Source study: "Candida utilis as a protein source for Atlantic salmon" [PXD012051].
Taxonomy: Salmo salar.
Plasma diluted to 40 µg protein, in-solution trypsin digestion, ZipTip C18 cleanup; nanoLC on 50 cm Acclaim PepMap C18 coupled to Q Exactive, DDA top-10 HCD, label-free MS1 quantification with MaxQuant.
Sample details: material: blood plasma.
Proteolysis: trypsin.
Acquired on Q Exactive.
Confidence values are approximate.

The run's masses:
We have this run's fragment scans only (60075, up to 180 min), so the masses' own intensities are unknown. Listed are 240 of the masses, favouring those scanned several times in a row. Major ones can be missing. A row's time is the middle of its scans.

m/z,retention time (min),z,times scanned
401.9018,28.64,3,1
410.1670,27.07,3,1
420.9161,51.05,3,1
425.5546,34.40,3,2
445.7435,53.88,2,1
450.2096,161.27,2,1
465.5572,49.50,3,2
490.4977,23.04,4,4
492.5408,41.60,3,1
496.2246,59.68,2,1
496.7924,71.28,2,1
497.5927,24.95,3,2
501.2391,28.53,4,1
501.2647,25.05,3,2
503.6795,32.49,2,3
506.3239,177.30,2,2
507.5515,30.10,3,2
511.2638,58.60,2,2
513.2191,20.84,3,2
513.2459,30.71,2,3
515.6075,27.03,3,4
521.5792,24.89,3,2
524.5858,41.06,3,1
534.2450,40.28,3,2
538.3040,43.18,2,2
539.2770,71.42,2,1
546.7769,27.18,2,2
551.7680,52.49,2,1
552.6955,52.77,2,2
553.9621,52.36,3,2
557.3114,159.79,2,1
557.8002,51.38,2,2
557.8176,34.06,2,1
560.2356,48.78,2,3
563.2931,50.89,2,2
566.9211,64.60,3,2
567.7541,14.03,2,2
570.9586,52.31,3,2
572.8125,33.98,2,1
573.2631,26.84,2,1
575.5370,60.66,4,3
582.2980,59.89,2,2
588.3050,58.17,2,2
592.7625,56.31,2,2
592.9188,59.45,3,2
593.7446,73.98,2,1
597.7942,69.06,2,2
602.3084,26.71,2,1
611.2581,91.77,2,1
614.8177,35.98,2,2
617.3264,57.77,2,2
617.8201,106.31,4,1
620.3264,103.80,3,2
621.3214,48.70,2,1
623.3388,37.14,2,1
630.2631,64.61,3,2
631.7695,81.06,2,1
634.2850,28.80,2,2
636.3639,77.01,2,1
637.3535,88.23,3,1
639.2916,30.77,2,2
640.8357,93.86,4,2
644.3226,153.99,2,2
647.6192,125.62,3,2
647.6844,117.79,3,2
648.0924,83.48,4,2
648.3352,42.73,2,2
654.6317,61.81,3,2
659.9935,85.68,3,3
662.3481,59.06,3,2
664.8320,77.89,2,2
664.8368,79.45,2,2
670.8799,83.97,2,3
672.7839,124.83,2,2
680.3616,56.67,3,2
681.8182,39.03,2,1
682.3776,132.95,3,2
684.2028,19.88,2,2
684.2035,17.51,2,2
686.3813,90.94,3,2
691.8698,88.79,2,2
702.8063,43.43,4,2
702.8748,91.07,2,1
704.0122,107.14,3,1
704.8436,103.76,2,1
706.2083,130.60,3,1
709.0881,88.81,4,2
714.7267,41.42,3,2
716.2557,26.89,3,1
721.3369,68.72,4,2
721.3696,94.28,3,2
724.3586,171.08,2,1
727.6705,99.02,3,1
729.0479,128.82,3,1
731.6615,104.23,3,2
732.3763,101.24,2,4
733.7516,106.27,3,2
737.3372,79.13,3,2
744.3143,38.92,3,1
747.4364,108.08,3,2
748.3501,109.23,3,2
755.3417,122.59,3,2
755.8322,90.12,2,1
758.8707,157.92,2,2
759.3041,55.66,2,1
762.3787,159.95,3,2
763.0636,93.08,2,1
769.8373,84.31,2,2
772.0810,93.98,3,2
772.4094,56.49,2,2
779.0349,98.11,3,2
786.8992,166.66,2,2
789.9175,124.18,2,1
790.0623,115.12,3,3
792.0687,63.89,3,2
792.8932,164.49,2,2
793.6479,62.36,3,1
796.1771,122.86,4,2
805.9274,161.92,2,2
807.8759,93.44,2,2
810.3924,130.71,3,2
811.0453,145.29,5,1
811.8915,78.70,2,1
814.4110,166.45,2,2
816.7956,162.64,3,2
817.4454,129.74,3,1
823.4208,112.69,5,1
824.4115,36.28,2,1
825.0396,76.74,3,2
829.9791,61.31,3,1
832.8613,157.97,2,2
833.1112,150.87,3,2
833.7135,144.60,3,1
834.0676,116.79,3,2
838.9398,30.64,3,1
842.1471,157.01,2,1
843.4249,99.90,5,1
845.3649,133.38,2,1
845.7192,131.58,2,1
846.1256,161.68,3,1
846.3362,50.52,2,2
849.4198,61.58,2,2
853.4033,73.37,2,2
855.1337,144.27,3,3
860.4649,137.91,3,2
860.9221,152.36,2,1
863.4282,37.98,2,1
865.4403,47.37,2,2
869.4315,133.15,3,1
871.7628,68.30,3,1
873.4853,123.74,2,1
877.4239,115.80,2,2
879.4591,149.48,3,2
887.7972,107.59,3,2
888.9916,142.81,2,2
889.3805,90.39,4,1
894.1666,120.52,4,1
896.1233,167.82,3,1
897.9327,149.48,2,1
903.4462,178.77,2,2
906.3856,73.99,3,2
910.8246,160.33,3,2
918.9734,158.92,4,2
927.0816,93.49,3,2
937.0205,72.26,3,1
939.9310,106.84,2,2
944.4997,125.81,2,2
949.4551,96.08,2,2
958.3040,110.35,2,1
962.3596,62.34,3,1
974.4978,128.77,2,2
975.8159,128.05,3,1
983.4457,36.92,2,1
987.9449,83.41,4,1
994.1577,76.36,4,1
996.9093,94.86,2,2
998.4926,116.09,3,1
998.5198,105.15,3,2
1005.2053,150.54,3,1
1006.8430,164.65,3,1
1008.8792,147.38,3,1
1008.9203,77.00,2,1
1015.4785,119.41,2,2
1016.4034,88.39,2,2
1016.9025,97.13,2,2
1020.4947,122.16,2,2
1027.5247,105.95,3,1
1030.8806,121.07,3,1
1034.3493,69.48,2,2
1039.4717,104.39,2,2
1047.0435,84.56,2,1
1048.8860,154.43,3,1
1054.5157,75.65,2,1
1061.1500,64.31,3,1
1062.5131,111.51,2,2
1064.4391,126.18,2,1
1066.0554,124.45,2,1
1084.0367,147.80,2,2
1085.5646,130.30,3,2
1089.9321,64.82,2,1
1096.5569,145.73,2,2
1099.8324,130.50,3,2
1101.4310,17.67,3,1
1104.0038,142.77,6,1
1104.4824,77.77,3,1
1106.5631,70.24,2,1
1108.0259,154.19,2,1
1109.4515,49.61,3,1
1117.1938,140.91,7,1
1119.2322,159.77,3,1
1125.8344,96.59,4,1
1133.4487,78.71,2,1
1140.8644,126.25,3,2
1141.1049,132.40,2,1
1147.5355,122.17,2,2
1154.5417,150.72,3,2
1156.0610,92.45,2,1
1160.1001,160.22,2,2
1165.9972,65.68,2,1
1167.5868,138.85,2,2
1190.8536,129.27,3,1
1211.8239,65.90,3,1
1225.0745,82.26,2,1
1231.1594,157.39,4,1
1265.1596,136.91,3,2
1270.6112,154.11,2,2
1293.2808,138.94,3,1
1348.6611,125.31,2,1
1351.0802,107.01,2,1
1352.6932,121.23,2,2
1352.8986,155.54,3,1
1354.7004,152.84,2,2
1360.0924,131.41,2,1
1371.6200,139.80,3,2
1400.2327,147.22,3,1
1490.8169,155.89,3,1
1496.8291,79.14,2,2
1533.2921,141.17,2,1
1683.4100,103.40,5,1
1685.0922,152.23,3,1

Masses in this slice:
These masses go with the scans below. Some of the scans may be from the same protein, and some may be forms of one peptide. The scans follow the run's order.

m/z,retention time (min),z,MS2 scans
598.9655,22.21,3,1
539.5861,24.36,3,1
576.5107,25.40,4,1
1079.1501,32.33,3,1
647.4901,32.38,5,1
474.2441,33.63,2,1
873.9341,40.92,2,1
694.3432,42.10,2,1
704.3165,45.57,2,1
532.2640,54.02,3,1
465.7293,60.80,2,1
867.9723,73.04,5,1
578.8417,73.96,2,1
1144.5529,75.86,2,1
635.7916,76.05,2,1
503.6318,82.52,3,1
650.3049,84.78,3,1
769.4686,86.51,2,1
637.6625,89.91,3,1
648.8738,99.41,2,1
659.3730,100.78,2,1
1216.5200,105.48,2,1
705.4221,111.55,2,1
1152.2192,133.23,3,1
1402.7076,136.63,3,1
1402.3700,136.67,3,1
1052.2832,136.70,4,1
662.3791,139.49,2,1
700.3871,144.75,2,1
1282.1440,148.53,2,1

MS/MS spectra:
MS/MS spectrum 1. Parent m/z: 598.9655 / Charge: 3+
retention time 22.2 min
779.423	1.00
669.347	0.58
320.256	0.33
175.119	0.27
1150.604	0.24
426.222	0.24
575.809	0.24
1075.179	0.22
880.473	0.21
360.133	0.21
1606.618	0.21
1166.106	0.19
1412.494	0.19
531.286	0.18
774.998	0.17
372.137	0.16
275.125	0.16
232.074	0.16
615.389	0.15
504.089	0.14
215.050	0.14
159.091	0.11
Best candidate: AC[Carbamidomethyl]QVWAAQTPQKHNR - 99%
Source protein: Plasminogen (plg, A0A1S3S8H0)
Fragment annotation:
- y6, 779.423
- y1, 175.119
- y10, 1150.604
- y3, 426.222
- y10++, 575.809
- y7, 880.473
- b3, 360.133
- y9-H2O++, 531.286
- b2, 232.074
- immonium W, 159.091

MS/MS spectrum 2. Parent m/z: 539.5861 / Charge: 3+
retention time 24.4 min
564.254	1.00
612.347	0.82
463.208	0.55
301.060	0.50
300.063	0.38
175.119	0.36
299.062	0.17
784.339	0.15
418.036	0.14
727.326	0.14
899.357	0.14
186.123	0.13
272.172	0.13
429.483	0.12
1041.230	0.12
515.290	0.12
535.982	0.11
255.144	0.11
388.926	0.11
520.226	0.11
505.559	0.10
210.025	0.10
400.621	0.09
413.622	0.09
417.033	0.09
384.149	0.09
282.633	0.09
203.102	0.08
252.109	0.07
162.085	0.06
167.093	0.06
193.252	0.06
Best candidate: GKISTTEN[Deamidated]GYTC[Carbamidomethyl]QR isolated at M+1 - 85%
Source protein: Plasminogen (plg, A0A1S3S8H0)
Fragment annotation:
- y4, 564.254
- y3, 463.208
- y1, 175.119
- y6, 784.339
- y5, 727.326
- y7, 899.357
- b2, 186.123
- y4++, 282.633

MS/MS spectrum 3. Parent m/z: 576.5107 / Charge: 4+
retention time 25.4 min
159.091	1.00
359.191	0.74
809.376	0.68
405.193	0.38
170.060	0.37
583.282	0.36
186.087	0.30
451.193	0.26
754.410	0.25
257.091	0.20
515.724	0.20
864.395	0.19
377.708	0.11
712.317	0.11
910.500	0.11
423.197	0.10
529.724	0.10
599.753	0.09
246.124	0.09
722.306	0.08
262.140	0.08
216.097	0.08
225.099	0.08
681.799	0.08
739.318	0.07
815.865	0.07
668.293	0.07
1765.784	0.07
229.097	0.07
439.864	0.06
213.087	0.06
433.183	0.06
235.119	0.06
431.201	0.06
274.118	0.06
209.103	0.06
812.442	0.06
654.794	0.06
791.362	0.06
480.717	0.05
Best candidate: WSSQSPHQHASFNPESHPDK - 90%
Source protein: Plasminogen (plg, A0A1S3S8H0)
Fragment annotation:
- immonium W, 159.091
- y3, 359.191
- y7, 809.376
- y7++, 405.193
- y5, 583.282
- int PESH, 451.193
- y15++, 864.395
- y6, 712.317
- b9-NH3++, 529.724
- a2, 246.124
- y2, 262.140
- int SQ, 216.097
- int SH, 225.099
- b12-H2O++, 681.799
- b13-NH3++, 739.318
- y14++, 815.865
- int PD, 213.087
- int PH, 235.119
- b2, 274.118
- int HA, 209.103
- y7-H2O, 791.362

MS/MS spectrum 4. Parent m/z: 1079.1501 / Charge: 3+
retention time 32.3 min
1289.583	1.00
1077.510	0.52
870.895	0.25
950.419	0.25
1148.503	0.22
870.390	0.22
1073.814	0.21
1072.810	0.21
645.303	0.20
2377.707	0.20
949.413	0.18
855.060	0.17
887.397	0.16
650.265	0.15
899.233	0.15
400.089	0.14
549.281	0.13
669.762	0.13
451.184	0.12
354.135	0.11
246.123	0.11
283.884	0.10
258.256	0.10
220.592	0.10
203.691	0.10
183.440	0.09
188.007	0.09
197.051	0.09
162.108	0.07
Best candidate: WSSQSPHQHASFNPESHPDKGLESNNC[Carbamidomethyl]R isolated at M+2 - 60%
Source protein: Plasminogen (plg, A0A1S3S8H0), if the peptide is right
Fragment annotation:
- y11, 1289.583
- y9, 1077.510
- y15++ isotope, 870.895
- y8 isotope, 950.419
- y20++, 1148.503
- y15++, 870.390
- precursor-NH3+++, 1072.810
- y11++, 645.303
- y8, 949.413
- y5, 650.265
- a2, 246.123

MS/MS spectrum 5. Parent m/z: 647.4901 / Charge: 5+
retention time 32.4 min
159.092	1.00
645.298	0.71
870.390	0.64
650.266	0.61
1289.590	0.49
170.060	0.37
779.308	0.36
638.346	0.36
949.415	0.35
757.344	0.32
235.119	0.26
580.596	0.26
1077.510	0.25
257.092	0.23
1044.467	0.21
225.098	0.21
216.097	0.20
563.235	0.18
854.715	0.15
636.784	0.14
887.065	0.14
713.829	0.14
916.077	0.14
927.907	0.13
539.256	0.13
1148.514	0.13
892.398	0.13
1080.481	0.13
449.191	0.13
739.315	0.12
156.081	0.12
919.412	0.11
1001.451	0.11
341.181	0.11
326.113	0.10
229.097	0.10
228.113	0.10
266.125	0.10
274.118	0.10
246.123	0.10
Compared with scan 3, the neutral mass is about 930.40 Da heavier. Shared peaks include scan 3's b2. Moved by the same mass, divided by the ion's charge: that scan's y3 to 1289.590 (y11 here), y7++ to 870.390 (y15++ here).
Best candidate: WSSQSPHQHASFNPESHPDKGLESNNC[Carbamidomethyl]R - 99%
Source protein: Plasminogen (plg, A0A1S3S8H0)
Fragment annotation:
- immonium W, 159.092
- y11++, 645.298
- y15++, 870.390
- y5, 650.266
- y11, 1289.590
- y6, 779.308
- y8, 949.415
- y13++, 757.344
- int PH, 235.119
- y15+++, 580.596
- y9, 1077.510
- y18++, 1044.467
- y3++, 225.098
- int SQ, 216.097
- y4, 563.235
- y11-NH3++, 636.784
- y12++, 713.829
- y9++, 539.256
- y20++, 1148.514
- y7, 892.398
- y3, 449.191
- b13-NH3++, 739.315
- int PDK, 341.181
- int HQ, 266.125
- b2, 274.118
- a2, 246.123

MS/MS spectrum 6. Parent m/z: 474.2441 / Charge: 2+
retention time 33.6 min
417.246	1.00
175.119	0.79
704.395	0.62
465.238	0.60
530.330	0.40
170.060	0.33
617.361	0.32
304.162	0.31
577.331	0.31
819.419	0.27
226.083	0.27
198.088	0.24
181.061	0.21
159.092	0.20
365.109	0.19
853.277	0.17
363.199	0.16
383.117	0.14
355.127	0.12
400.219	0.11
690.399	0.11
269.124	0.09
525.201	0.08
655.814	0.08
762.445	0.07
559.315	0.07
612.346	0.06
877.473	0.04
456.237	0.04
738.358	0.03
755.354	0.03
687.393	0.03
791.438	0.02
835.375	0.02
Best candidate: QDSSILER - 99%
Source protein: Vitamin K-dependent protein S isoform X1 (LOC106612582, A0A1S3SYC9)
Fragment annotation:
- y3, 417.246
- y1, 175.119
- y6, 704.395
- precursor-H2O++, 465.238
- y4, 530.330
- y5, 617.361
- y2, 304.162
- y7, 819.419
- b2-H2O, 226.083
- y3-NH3, 400.219
- b7-H2O, 755.354

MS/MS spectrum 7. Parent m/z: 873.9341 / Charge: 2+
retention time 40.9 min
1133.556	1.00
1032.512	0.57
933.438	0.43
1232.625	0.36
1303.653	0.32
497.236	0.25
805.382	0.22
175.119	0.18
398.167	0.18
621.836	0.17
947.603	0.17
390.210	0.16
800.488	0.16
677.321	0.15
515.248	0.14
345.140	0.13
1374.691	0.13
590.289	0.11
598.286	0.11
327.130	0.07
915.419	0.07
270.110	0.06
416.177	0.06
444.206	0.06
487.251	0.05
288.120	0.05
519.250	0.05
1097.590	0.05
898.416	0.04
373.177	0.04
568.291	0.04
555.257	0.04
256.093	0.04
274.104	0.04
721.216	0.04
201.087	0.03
Best candidate: VGSEAAVTVQQSAESQR - 99%
Source protein: Vitamin K-dependent protein S isoform X1 (LOC106612582, A0A1S3SYC9)
Fragment annotation:
- y10, 1133.556
- y9, 1032.512
- y8, 933.438
- y11, 1232.625
- y12, 1303.653
- b6-H2O, 497.236
- y7, 805.382
- y1, 175.119
- y3, 390.210
- y6, 677.321
- b6, 515.248
- int ESQ, 345.140
- y13, 1374.691
- y5, 590.289
- int ESQ-H2O, 327.130
- y8-H2O, 915.419
- int SEA-H2O, 270.110
- int QSAE, 416.177
- b5, 444.206
- a6, 487.251
- int SEA, 288.120
- y4, 519.250
- b4, 373.177
- int GSE-H2O, 256.093
- int GSE, 274.104
- int EA, 201.087

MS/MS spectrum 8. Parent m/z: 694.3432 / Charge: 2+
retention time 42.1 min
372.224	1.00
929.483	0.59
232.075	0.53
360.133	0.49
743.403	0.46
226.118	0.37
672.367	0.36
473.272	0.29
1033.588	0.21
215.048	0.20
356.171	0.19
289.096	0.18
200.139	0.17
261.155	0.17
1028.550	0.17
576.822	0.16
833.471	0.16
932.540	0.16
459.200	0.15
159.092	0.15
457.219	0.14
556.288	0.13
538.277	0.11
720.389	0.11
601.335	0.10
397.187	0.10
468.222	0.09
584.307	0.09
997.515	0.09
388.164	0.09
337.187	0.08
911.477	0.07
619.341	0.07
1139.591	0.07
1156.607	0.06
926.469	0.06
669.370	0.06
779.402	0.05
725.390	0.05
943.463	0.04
Compared with scan 1, this peptide measures about 407.20 Da lighter. Shared peaks include that scan's b2 and b3. Shifted by that mass: that scan's y6 to 372.224 (y3 here), y7 to 473.272 (y4 here), y10 to 743.403 (y7 here).
Best candidate: AC[Carbamidomethyl]QVWAAQTPQK - 99%
Source protein: Plasminogen (plg, A0A1S3S8H0)
Fragment annotation:
- y3, 372.224
- y8, 929.483
- b2, 232.075
- b3, 360.133
- y7, 743.403
- int PQ, 226.118
- y6, 672.367
- y4, 473.272
- int C[Carbamidomethyl]Q, 289.096
- y9, 1028.550
- b4, 459.200
- immonium W, 159.092
- int WAAQ, 457.219
- y5, 601.335
- y5-NH3, 584.307
- int C[Carbamidomethyl]QV, 388.164
- y8-H2O, 911.477
- y10-NH3, 1139.591
- y10, 1156.607
- y7-H2O, 725.390

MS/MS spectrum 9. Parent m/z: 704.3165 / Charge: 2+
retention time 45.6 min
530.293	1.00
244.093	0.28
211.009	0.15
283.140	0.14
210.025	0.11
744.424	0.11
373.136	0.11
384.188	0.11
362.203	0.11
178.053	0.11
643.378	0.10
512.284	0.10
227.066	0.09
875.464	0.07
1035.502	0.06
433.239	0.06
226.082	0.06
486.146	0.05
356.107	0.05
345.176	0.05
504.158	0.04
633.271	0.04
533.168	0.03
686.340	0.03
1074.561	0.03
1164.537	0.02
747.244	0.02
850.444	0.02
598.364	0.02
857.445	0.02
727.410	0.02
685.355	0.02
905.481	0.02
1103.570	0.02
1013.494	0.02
Best candidate: DQEC[Carbamidomethyl]MTIPANTK - 99%
Source protein: Plasminogen (plg, A0A1S3S8H0)
Fragment annotation:
- y5, 530.293
- b2, 244.093
- int PAN, 283.140
- y7, 744.424
- b3, 373.136
- int PANT, 384.188
- y3, 362.203
- y6, 643.378
- y5-H2O, 512.284
- b2-NH3, 227.066
- y8, 875.464
- y9, 1035.502
- y4, 433.239
- b2-H2O, 226.082
- b3-NH3, 356.107
- y3-NH3, 345.176
- b4, 533.168
- y10, 1164.537
- b6-H2O, 747.244

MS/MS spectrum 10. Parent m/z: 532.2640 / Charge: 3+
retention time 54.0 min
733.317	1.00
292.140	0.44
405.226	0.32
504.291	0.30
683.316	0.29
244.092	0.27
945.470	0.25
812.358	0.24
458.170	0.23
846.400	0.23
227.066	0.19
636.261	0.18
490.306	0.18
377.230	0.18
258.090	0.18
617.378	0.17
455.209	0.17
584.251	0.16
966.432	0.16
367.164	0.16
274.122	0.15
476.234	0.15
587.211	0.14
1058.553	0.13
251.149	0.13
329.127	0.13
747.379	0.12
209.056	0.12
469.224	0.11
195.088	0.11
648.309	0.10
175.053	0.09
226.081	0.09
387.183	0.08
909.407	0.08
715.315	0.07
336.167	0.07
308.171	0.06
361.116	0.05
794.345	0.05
Best candidate: none found
Seems to contain ions of: VGPEVDMYR [z=2] - y3 469.224, y4 584.251, y5 683.316, y6 812.358, y7 909.407, y8 966.432

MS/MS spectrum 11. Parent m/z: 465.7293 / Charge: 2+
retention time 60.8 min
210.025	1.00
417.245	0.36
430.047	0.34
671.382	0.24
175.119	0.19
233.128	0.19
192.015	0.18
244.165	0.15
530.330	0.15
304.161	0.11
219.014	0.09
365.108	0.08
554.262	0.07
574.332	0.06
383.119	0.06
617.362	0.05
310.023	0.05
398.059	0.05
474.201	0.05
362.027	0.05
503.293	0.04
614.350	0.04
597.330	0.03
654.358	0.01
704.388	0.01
Relative to scan 6, this peptide measures about 17.03 Da lighter. Recurring here: that scan's y1, y2, y3, y4, y5 and y6.
Best candidate: [Gln->pyro-Glu]-QDSSILER - 99%
Source protein: Vitamin K-dependent protein S isoform X1 (LOC106612582, A0A1S3SYC9)
Fragment annotation:
- y3, 417.245
- y1, 175.119
- y4, 530.330
- y2, 304.161
- b4-H2O, 383.119
- y5, 617.362
- y6, 704.388

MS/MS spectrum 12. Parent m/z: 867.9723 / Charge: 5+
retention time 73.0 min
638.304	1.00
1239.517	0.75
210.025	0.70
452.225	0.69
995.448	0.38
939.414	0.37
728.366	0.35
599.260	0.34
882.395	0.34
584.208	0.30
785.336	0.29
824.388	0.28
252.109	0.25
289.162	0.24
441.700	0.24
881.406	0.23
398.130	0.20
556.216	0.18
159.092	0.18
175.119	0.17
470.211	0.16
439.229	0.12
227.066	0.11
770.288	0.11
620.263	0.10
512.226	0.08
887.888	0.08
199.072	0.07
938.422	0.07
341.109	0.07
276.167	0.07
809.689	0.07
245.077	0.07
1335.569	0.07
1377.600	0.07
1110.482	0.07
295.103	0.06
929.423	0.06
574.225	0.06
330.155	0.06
Best candidate: YPHNPNMTPSTHPNADLESNFC[Carbamidomethyl]RNPDGDSEGPWC[Carbamidomethyl]YTR isolated at M+2 - 80%
Source protein: Plasminogen (plg, A0A1S3S8H0), if the peptide is right
Fragment annotation:
- y7, 939.414
- y4, 599.260
- y6, 882.395
- y5, 785.336
- y6++, 441.700
- immonium W, 159.092
- y1, 175.119
- y7++, 470.211
- y3, 439.229
- b4, 512.226
- b16++, 887.888
- y2, 276.167
- b12, 1377.600

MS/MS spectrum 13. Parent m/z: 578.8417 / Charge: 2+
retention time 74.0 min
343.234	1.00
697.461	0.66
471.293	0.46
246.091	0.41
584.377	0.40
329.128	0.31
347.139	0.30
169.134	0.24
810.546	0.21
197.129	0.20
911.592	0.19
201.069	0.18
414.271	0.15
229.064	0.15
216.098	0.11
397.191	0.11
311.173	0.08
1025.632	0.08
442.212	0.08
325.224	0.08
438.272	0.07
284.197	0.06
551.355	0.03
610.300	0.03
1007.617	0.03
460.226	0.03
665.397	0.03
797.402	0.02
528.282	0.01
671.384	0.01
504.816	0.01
Best candidate: MNTILLGAPVK - 99%
Source protein: Protein LEG1 homolog (LOC106607754, A0A1S3S853)
Fragment annotation:
- y3, 343.234
- y7, 697.461
- y5, 471.293
- b2, 246.091
- y6, 584.377
- b3-H2O, 329.128
- b3, 347.139
- int PV-CO, 169.134
- y8, 810.546
- int PV, 197.129
- y9, 911.592
- y4, 414.271
- b2-NH3, 229.064
- int NT, 216.098
- y10, 1025.632
- b4-H2O, 442.212
- y3-H2O, 325.224
- int LLG, 284.197
- y10-H2O, 1007.617
- b4, 460.226

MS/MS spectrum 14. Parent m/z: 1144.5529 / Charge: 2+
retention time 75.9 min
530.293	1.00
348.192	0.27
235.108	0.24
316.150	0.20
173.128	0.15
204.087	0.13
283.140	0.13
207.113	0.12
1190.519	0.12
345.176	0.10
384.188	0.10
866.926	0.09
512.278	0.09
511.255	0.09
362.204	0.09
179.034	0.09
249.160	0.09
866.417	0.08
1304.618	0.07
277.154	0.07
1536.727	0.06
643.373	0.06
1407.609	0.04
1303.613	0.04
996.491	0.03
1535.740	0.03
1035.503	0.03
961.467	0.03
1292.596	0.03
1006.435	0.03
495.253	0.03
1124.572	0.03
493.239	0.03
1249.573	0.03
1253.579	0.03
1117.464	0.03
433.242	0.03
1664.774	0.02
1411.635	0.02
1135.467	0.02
Relative to scan 9, this peptide measures about 880.47 Da heavier. Recurring here: scan 9's y3, y4, y5, y6 and y9. Shifted by that mass: scan 9's b2 to 1124.572 (b9 here).
Best candidate: SFIYIEKDQEC[Carbamidomethyl]MTIPANTK - 99%
Source protein: Plasminogen (plg, A0A1S3S8H0)
Fragment annotation:
- y5, 530.293
- b3, 348.192
- b2, 235.108
- int PAN, 283.140
- a2, 207.113
- y3-NH3, 345.176
- int PANT, 384.188
- y5-H2O, 512.278
- b4, 511.255
- y3, 362.204
- int IY-CO, 249.160
- int IY, 277.154
- y6, 643.373
- y12, 1407.609
- b8, 996.491
- y13, 1535.740
- y9, 1035.503
- y11, 1292.596
- b9, 1124.572
- b4-H2O, 493.239
- y4, 433.242
- y14, 1664.774

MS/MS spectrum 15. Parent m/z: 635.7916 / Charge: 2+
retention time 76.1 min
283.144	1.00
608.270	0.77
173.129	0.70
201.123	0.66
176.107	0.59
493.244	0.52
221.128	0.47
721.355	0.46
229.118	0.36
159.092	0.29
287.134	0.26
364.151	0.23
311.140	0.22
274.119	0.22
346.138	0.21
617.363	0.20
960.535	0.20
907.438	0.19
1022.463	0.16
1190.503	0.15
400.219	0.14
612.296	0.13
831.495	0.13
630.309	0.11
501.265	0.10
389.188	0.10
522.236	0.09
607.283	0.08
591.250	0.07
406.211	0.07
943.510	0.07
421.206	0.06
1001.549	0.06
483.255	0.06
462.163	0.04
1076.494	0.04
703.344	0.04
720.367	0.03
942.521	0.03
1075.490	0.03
Best candidate: FTDWIN[Deamidated]SQMK - 99%
Source protein: Plasminogen (plg, A0A1S3S8H0)
Fragment annotation:
- y5, 608.270
- y4, 493.244
- a2, 221.128
- y6, 721.355
- immonium W, 159.092
- b3, 364.151
- b3-H2O, 346.138
- y7, 907.438
- y8, 1022.463
- y3-NH3, 389.188
- y5-NH3, 591.250
- y3, 406.211
- int N[Deamidated]SQM, 462.163
- y6-H2O, 703.344

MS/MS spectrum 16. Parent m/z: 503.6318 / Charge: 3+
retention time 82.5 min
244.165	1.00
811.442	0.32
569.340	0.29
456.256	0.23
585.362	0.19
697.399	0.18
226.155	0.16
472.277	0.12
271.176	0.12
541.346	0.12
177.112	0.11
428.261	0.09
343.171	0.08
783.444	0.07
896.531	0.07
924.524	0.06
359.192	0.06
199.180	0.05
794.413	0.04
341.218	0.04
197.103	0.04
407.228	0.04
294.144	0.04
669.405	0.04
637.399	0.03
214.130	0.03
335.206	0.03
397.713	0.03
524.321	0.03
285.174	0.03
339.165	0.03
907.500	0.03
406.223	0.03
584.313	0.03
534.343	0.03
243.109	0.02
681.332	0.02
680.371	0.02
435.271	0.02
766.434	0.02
Best candidate: GRELLQNLILDPK - 99%
Source protein: Protein LEG1 homolog (LOC106607754, A0A1S3S853)
Fragment annotation:
- y2, 244.165
- b7, 811.442
- b5, 569.340
- b4, 456.256
- y5, 585.362
- b6, 697.399
- y2-H2O, 226.155
- y4, 472.277
- a5, 541.346
- a4, 428.261
- b3, 343.171
- a7, 783.444
- a8, 896.531
- b8, 924.524
- y3, 359.192
- b7-NH3, 794.413
- int NLI, 341.218
- b2-NH3, 197.103
- a6, 669.405
- b2, 214.130
- b7-NH3++, 397.713
- b5++, 285.174
- b8-NH3, 907.500
- b7++, 406.223
- int QN, 243.109
- b6-NH3, 680.371

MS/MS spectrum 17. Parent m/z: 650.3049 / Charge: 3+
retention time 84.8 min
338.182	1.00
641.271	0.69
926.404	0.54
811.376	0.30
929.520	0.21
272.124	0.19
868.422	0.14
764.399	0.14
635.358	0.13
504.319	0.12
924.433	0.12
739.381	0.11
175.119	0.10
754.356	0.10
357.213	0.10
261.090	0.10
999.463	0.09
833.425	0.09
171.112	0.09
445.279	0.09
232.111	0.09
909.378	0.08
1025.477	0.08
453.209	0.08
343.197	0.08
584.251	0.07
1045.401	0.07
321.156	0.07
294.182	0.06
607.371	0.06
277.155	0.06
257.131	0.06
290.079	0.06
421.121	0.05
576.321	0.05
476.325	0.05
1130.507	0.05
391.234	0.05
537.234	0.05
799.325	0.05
Best candidate: KVYLMEC[Carbamidomethyl]VN[Deamidated]GIGMDYR - 99%
Source protein: Plasminogen (plg, A0A1S3S8H0)
Fragment annotation:
- y2, 338.182
- y5, 641.271
- y8, 926.404
- y7, 811.376
- int VN[Deamidated]G, 272.124
- b6, 764.399
- b5, 635.358
- b4, 504.319
- b7, 924.433
- y1, 175.119
- y6, 754.356
- int ME, 261.090
- int GI, 171.112
- y8-NH3, 909.378
- y9, 1025.477
- y3, 453.209
- y4, 584.251
- y2-NH3, 321.156
- int YL, 277.155
- int EC[Carbamidomethyl], 290.079
- int MEC[Carbamidomethyl], 421.121
- a4, 476.325
- b3, 391.234
- int YLME, 537.234

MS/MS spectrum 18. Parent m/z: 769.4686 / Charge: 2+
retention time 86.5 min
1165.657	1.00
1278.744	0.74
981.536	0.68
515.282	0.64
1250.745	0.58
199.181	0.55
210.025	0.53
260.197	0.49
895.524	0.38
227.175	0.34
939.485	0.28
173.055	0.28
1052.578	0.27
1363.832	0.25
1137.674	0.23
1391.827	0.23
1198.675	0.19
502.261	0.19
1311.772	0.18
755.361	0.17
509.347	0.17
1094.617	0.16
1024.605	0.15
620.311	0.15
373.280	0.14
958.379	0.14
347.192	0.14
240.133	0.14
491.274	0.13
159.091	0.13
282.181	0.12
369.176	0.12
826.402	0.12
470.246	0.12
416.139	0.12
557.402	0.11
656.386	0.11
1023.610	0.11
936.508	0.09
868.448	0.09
Best candidate: LILGPDRTDIALLK - 99%
Source protein: Plasminogen (plg, A0A1S3S8H0)
Fragment annotation:
- b11, 1165.657
- b12, 1278.744
- b9, 981.536
- a12, 1250.745
- a2, 199.181
- y2, 260.197
- b2, 227.175
- a13, 1363.832
- b13, 1391.827
- y11, 1198.675
- y12, 1311.772
- b10, 1094.617
- y3, 373.280
- b9++, 491.274
- y5, 557.402
- y12++, 656.386

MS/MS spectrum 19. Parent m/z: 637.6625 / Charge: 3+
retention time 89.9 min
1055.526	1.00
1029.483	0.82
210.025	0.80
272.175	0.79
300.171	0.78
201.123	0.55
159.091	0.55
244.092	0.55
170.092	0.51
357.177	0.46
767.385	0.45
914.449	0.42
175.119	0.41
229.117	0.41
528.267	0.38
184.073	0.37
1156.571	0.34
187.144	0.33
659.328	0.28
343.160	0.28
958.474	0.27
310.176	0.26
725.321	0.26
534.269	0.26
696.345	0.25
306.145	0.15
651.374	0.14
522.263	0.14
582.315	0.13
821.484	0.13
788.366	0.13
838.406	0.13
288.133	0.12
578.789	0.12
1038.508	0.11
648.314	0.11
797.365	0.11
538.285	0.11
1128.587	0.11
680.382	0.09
Best candidate: IWLDQVTPGLEHNFNK - 90%
Source protein: Metalloendopeptidase (LOC106571464, A0A1S3MA64)
Fragment annotation:
- y9, 1055.526
- a2, 272.175
- b2, 300.171
- immonium W, 159.091
- int LDQ, 357.177
- y9++, 528.267
- y10, 1156.571
- y5, 659.328
- int DQV, 343.160
- y8, 958.474
- int PGLEH, 534.269
- y4, 522.263
- y6, 788.366
- y10++, 578.789
- y9-NH3, 1038.508
- int PGLEHN, 648.314

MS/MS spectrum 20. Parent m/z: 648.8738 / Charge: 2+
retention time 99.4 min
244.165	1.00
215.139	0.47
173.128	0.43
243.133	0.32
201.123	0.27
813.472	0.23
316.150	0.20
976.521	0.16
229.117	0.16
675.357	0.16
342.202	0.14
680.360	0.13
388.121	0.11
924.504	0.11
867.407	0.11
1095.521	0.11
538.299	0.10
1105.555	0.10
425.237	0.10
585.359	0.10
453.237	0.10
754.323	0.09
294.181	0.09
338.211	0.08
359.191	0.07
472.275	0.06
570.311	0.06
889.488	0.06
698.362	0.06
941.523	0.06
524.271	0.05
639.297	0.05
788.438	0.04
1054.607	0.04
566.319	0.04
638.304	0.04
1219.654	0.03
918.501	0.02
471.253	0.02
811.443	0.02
Relative to scan 16, this peptide measures about 212.14 Da lighter. Recurring here: scan 16's y2, y3, y4 and y5.
Best candidate: ELLQN[Deamidated]LILDPK - 98%
Source protein: Protein LEG1 homolog (LOC106607754, A0A1S3S853)
Fragment annotation:
- y2, 244.165
- a2, 215.139
- b2, 243.133
- int N[Deamidated]L-CO, 201.123
- y7, 813.472
- int N[Deamidated]L, 229.117
- int N[Deamidated]LI, 342.202
- y8-NH3, 924.504
- y5, 585.359
- b3-H2O, 338.211
- y3, 359.191
- y4, 472.275
- y8, 941.523
- y9, 1054.607

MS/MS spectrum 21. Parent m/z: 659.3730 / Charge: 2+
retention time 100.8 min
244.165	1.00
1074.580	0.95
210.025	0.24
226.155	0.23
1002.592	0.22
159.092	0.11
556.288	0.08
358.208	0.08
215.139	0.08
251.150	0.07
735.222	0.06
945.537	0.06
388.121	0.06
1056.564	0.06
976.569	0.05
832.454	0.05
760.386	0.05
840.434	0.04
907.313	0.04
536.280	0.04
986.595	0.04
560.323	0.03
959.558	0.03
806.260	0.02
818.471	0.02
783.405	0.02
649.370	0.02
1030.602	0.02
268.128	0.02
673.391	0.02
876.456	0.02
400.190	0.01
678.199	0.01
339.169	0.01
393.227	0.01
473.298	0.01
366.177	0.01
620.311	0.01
Best candidate: unknown

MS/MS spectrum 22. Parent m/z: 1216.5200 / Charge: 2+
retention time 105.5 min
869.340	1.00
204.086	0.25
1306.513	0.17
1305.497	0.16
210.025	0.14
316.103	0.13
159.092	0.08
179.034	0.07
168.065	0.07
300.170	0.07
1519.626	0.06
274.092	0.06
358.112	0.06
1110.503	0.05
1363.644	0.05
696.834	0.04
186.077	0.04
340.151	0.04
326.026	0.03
Best candidate: LWWDNPTNVGTYDPGC[Carbamidomethyl]GC[Carbamidomethyl]YR isolated at M+1 - 60%
Source protein: Metalloendopeptidase (LOC106571464, A0A1S3MA64), if the peptide is right
Fragment annotation:
- y7, 869.340
- y11, 1305.497
- immonium W, 159.092
- b2, 300.170

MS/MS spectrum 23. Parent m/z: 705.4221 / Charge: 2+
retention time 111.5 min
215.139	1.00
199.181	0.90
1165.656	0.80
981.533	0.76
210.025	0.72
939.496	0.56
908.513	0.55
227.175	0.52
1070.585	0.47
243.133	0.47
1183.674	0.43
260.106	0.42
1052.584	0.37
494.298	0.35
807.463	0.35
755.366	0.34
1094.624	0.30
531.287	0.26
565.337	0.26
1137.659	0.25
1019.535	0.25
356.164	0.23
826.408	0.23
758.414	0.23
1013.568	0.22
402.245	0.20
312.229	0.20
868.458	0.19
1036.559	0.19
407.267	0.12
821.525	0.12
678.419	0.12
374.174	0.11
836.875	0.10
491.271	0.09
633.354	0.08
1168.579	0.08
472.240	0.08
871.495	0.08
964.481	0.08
Compared with scan 18, the neutral mass is about 128.09 Da lighter. The peaks in common include that scan's b2, b9, b9++, b10 and b11. Moved by the same mass: scan 18's y11 to 1070.585 (y10 here), y12 to 1183.674 (y11 here).
Best candidate: LILGPDRTDIALL - 99%
Source protein: Plasminogen (plg, A0A1S3S8H0)
Fragment annotation:
- a2, 199.181
- b11, 1165.656
- b9, 981.533
- b2, 227.175
- y10, 1070.585
- y11, 1183.674
- y10-H2O, 1052.584
- b10, 1094.624
- a11, 1137.659
- y9, 1013.568
- b9++, 491.271

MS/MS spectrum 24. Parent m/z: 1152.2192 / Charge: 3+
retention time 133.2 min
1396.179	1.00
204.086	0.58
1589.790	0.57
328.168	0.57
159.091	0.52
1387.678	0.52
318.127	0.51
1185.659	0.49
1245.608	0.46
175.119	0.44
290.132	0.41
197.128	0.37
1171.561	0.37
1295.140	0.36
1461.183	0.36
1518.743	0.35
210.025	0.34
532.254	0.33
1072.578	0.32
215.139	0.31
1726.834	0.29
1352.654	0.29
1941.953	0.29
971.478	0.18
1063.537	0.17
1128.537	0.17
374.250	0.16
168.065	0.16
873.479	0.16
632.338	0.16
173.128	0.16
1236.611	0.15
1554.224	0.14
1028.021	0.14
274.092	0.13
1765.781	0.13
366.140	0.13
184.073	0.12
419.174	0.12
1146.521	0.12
Best candidate: not identified

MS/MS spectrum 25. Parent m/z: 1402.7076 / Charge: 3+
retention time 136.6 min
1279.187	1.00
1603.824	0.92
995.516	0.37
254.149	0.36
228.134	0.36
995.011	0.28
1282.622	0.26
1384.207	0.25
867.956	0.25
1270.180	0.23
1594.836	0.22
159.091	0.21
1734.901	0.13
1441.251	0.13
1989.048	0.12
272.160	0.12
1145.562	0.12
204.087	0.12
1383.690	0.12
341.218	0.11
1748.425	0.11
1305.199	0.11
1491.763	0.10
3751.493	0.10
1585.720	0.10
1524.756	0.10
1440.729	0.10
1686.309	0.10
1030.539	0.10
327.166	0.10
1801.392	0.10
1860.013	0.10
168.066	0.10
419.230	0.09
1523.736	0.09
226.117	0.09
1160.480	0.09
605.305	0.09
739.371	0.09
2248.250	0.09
Best candidate: GTLFWSGSYPQTLC[Carbamidomethyl]SGESQFLQLQVRPGQ[Deamidated]LVFGMGVTK isolated at M+1 - 15%; GTLFWSGSYPQTLC[Carbamidomethyl]SGESQFLQLQ[Deamidated]VRPGQLVFGMGVTK isolated at M+1 - 15%; GTLFWSGSYPQTLC[Carbamidomethyl]SGESQ[Deamidated]FLQLQVRPGQLVFGMGVTK isolated at M+1 - 10%; GTLFWSGSYPQTLC[Carbamidomethyl]SGESQFLQ[Deamidated]LQVRPGQLVFGMGVTK isolated at M+1 - 10%
Source protein: Vitamin K-dependent protein S isoform X1 (LOC106612582, A0A1S3SYC9), if the peptide is right
Fragment annotation (top candidate):
- y29++, 1603.824
- b3-H2O, 254.149
- y25++, 1384.207
- y29-H2O++, 1594.836
- immonium W, 159.091
- b3, 272.160
- int LQV, 341.218
- y26++, 1440.729
- int PQT, 327.166
- b4, 419.230
- b5, 605.305
- y7, 739.371

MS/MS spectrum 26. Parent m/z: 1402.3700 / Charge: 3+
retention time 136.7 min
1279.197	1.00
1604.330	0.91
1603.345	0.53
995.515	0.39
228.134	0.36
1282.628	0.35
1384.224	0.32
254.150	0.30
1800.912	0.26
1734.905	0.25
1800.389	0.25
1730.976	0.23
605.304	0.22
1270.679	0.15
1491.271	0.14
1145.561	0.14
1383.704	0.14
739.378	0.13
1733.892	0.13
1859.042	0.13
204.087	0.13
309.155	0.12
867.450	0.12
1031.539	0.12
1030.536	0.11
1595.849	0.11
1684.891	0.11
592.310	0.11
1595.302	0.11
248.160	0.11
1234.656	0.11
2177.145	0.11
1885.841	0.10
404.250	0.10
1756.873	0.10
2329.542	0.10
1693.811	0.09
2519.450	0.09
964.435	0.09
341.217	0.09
Best candidate: GTLFWSGSYPQTLC[Carbamidomethyl]SGESQFLQLQVRPGQ[Deamidated]LVFGMGVTK - 70%; GTLFWSGSYPQTLC[Carbamidomethyl]SGESQFLQLQVRPGQLVFGMGVTK isolated at M+1 - 10%
Source protein: Vitamin K-dependent protein S isoform X1 (LOC106612582, A0A1S3SYC9), if the peptide is right
Fragment annotation (top candidate):
- y25++, 1384.224
- b3-H2O, 254.150
- y33++, 1800.912
- y16, 1730.976
- b5, 605.304
- y27++, 1491.271
- y7, 739.378
- b31++, 1733.892
- y17, 1859.042
- y6, 592.310
- y29-NH3++, 1595.302
- y2, 248.160
- y12, 1234.656
- y4, 404.250
- int LQV, 341.217

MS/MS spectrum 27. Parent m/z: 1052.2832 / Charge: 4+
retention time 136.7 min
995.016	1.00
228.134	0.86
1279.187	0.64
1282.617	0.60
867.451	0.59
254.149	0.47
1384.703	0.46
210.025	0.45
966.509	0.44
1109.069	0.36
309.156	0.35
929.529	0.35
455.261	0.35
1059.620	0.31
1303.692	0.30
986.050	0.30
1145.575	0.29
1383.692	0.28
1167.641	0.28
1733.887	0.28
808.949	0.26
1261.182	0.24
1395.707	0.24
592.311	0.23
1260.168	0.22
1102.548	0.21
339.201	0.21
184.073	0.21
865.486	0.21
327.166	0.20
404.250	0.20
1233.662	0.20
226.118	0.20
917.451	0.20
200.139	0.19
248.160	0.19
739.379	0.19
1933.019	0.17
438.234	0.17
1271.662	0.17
Best candidate: GTLFWSGSYPQTLC[Carbamidomethyl]SGESQFLQLQVRPGQLVFGMGVTK isolated at M+2 - 90%
Source protein: Vitamin K-dependent protein S isoform X1 (LOC106612582, A0A1S3SYC9)
Fragment annotation:
- b3-H2O, 254.149
- int PQT-H2O, 309.156
- y17++, 929.529
- y24++, 1303.692
- y18++, 986.050
- y25++, 1383.692
- y15++, 808.949
- y6, 592.311
- y23++, 1260.168
- y16++, 865.486
- int PQT, 327.166
- y4, 404.250
- y12, 1233.662
- y2, 248.160
- y7, 739.379

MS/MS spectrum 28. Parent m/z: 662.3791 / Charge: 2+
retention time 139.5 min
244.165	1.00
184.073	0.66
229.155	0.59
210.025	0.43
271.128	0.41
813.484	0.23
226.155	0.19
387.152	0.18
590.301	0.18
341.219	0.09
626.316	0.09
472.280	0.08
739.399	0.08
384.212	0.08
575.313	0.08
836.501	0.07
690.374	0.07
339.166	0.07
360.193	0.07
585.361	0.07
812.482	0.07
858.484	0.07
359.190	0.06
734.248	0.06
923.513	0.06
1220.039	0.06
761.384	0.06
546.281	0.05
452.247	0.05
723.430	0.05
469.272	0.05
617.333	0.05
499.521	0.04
Compared with scan 20, this peptide measures about 27.01 Da heavier. Recurring here: that scan's y2, y3, y4 and y5.
Best candidate: [Formyl]-ELLQNLILDPK - 90%
Source protein: Protein LEG1 homolog (LOC106607754, A0A1S3S853)
Fragment annotation:
- y2, 244.165
- b2, 271.128
- y2-H2O, 226.155
- y6-NH3++, 341.219
- b5, 626.316
- y4, 472.280
- b6, 739.399
- b3, 384.212
- y5, 585.361
- y7, 812.482
- y3, 359.190
- y8-NH3, 923.513

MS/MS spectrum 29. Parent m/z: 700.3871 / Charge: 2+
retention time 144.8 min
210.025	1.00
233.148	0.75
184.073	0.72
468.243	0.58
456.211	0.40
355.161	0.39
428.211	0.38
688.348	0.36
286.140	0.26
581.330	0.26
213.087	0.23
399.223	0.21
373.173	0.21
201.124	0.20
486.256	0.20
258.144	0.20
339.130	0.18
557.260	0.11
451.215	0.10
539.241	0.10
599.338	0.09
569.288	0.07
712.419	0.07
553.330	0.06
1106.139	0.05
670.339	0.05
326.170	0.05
Best candidate: ISIGDLLPDSGVTL - 90%
Source protein: Vitamin K-dependent protein S isoform X1 (LOC106612582, A0A1S3SYC9)
Fragment annotation:
- y2, 233.148
- b5-H2O, 468.243
- y7, 688.348
- int IGD, 286.140
- b6-H2O, 581.330
- int IGDL, 399.223
- int SIGD, 373.173
- b2, 201.124
- b5, 486.256
- int SIG, 258.144
- b6, 599.338
- b7, 712.419
- y7-H2O, 670.339
- int LPD, 326.170

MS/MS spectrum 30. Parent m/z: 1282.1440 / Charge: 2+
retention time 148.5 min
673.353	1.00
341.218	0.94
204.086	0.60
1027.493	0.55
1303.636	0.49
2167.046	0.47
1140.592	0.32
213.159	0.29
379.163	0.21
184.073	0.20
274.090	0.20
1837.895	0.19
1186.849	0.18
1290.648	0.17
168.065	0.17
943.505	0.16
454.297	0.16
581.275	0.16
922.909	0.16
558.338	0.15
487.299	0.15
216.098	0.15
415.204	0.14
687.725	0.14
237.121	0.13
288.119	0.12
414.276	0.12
Best candidate: unidentified

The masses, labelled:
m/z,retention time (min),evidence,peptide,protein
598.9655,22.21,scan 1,AC[Carbamidomethyl]QVWAAQTPQKHNR,plg
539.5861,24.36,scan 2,GKISTTEN[Deamidated]GYTC[Carbamidomethyl]QR isolated at M+1,plg
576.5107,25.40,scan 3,WSSQSPHQHASFNPESHPDK,plg
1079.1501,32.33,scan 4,WSSQSPHQHASFNPESHPDKGLESNNC[Carbamidomethyl]R isolated at M+2 (uncertain),"plg, if the peptide is right"
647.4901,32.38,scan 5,WSSQSPHQHASFNPESHPDKGLESNNC[Carbamidomethyl]R,plg
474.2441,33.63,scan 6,QDSSILER,Vitamin K-dependent protein S isoform X1 (A0A1S3SYC9)
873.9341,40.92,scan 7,VGSEAAVTVQQSAESQR,Vitamin K-dependent protein S isoform X1 (A0A1S3SYC9)
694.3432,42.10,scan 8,AC[Carbamidomethyl]QVWAAQTPQK,plg
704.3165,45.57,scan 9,DQEC[Carbamidomethyl]MTIPANTK,plg
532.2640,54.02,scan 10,unknown,-
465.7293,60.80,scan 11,[Gln->pyro-Glu]-QDSSILER,Vitamin K-dependent protein S isoform X1 (A0A1S3SYC9)
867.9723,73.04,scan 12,YPHNPNMTPSTHPNADLESNFC[Carbamidomethyl]RNPDGDSEGPWC[Carbamidomethyl]YTR isolated at M+2 (uncertain),"plg, if the peptide is right"
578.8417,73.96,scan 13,MNTILLGAPVK,Protein LEG1 homolog (A0A1S3S853)
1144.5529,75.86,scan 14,SFIYIEKDQEC[Carbamidomethyl]MTIPANTK,plg
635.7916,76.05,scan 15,FTDWIN[Deamidated]SQMK,plg
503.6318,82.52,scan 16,GRELLQNLILDPK,Protein LEG1 homolog (A0A1S3S853)
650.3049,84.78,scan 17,KVYLMEC[Carbamidomethyl]VN[Deamidated]GIGMDYR,plg
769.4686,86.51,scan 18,LILGPDRTDIALLK,plg
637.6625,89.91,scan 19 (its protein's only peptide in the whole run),IWLDQVTPGLEHNFNK,Metalloendopeptidase (A0A1S3MA64) (rests on one peptide)
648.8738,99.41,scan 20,ELLQN[Deamidated]LILDPK,Protein LEG1 homolog (A0A1S3S853)
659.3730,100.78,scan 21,unknown,-
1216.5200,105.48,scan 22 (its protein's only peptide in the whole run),LWWDNPTNVGTYDPGC[Carbamidomethyl]GC[Carbamidomethyl]YR isolated at M+1 (uncertain),"Metalloendopeptidase (A0A1S3MA64), if the peptide is right (rests on one peptide)"
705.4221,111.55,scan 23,LILGPDRTDIALL,plg
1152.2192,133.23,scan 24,unknown,-
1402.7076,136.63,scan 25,GTLFWSGSYPQTLC[Carbamidomethyl]SGESQFLQLQVRPGQ[Deamidated]LVFGMGVTK isolated at M+1 (only a guess),"Vitamin K-dependent protein S isoform X1 (A0A1S3SYC9), if the peptide is right"
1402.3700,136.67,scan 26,GTLFWSGSYPQTLC[Carbamidomethyl]SGESQFLQLQVRPGQ[Deamidated]LVFGMGVTK (uncertain),"Vitamin K-dependent protein S isoform X1 (A0A1S3SYC9), if the peptide is right"
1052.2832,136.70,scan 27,GTLFWSGSYPQTLC[Carbamidomethyl]SGESQFLQLQVRPGQLVFGMGVTK isolated at M+2,Vitamin K-dependent protein S isoform X1 (A0A1S3SYC9)
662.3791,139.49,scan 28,[Formyl]-ELLQNLILDPK,Protein LEG1 homolog (A0A1S3S853)
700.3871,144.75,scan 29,ISIGDLLPDSGVTL,Vitamin K-dependent protein S isoform X1 (A0A1S3SYC9)
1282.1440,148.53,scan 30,unknown,-

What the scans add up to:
- Scans 1, 2, 3, 5, 8, 9, 14, 15, 17, 18 and 23: 11 peptides of Plasminogen (plg, A0A1S3S8H0). These scans cover residues 62-80, 96-111, 194-207, 294-308, 501-528, 651-664 and 793-802 of its 805 residues. Scans 4 and 12 may belong here too.
- Scans 6, 7, 11, 27 and 29: 4 peptides of Vitamin K-dependent protein S isoform X1 (LOC106612582, A0A1S3SYC9). These scans cover residues 162-178, 188-201, 219-226 and 315-352 of its 428 residues. Scans 25 and 26 may belong here too.
- Scans 13, 16, 20 and 28: 3 peptides of Protein LEG1 homolog (LOC106607754, A0A1S3S853). These scans cover residues 304-314 and 329-341 of its 363 residues.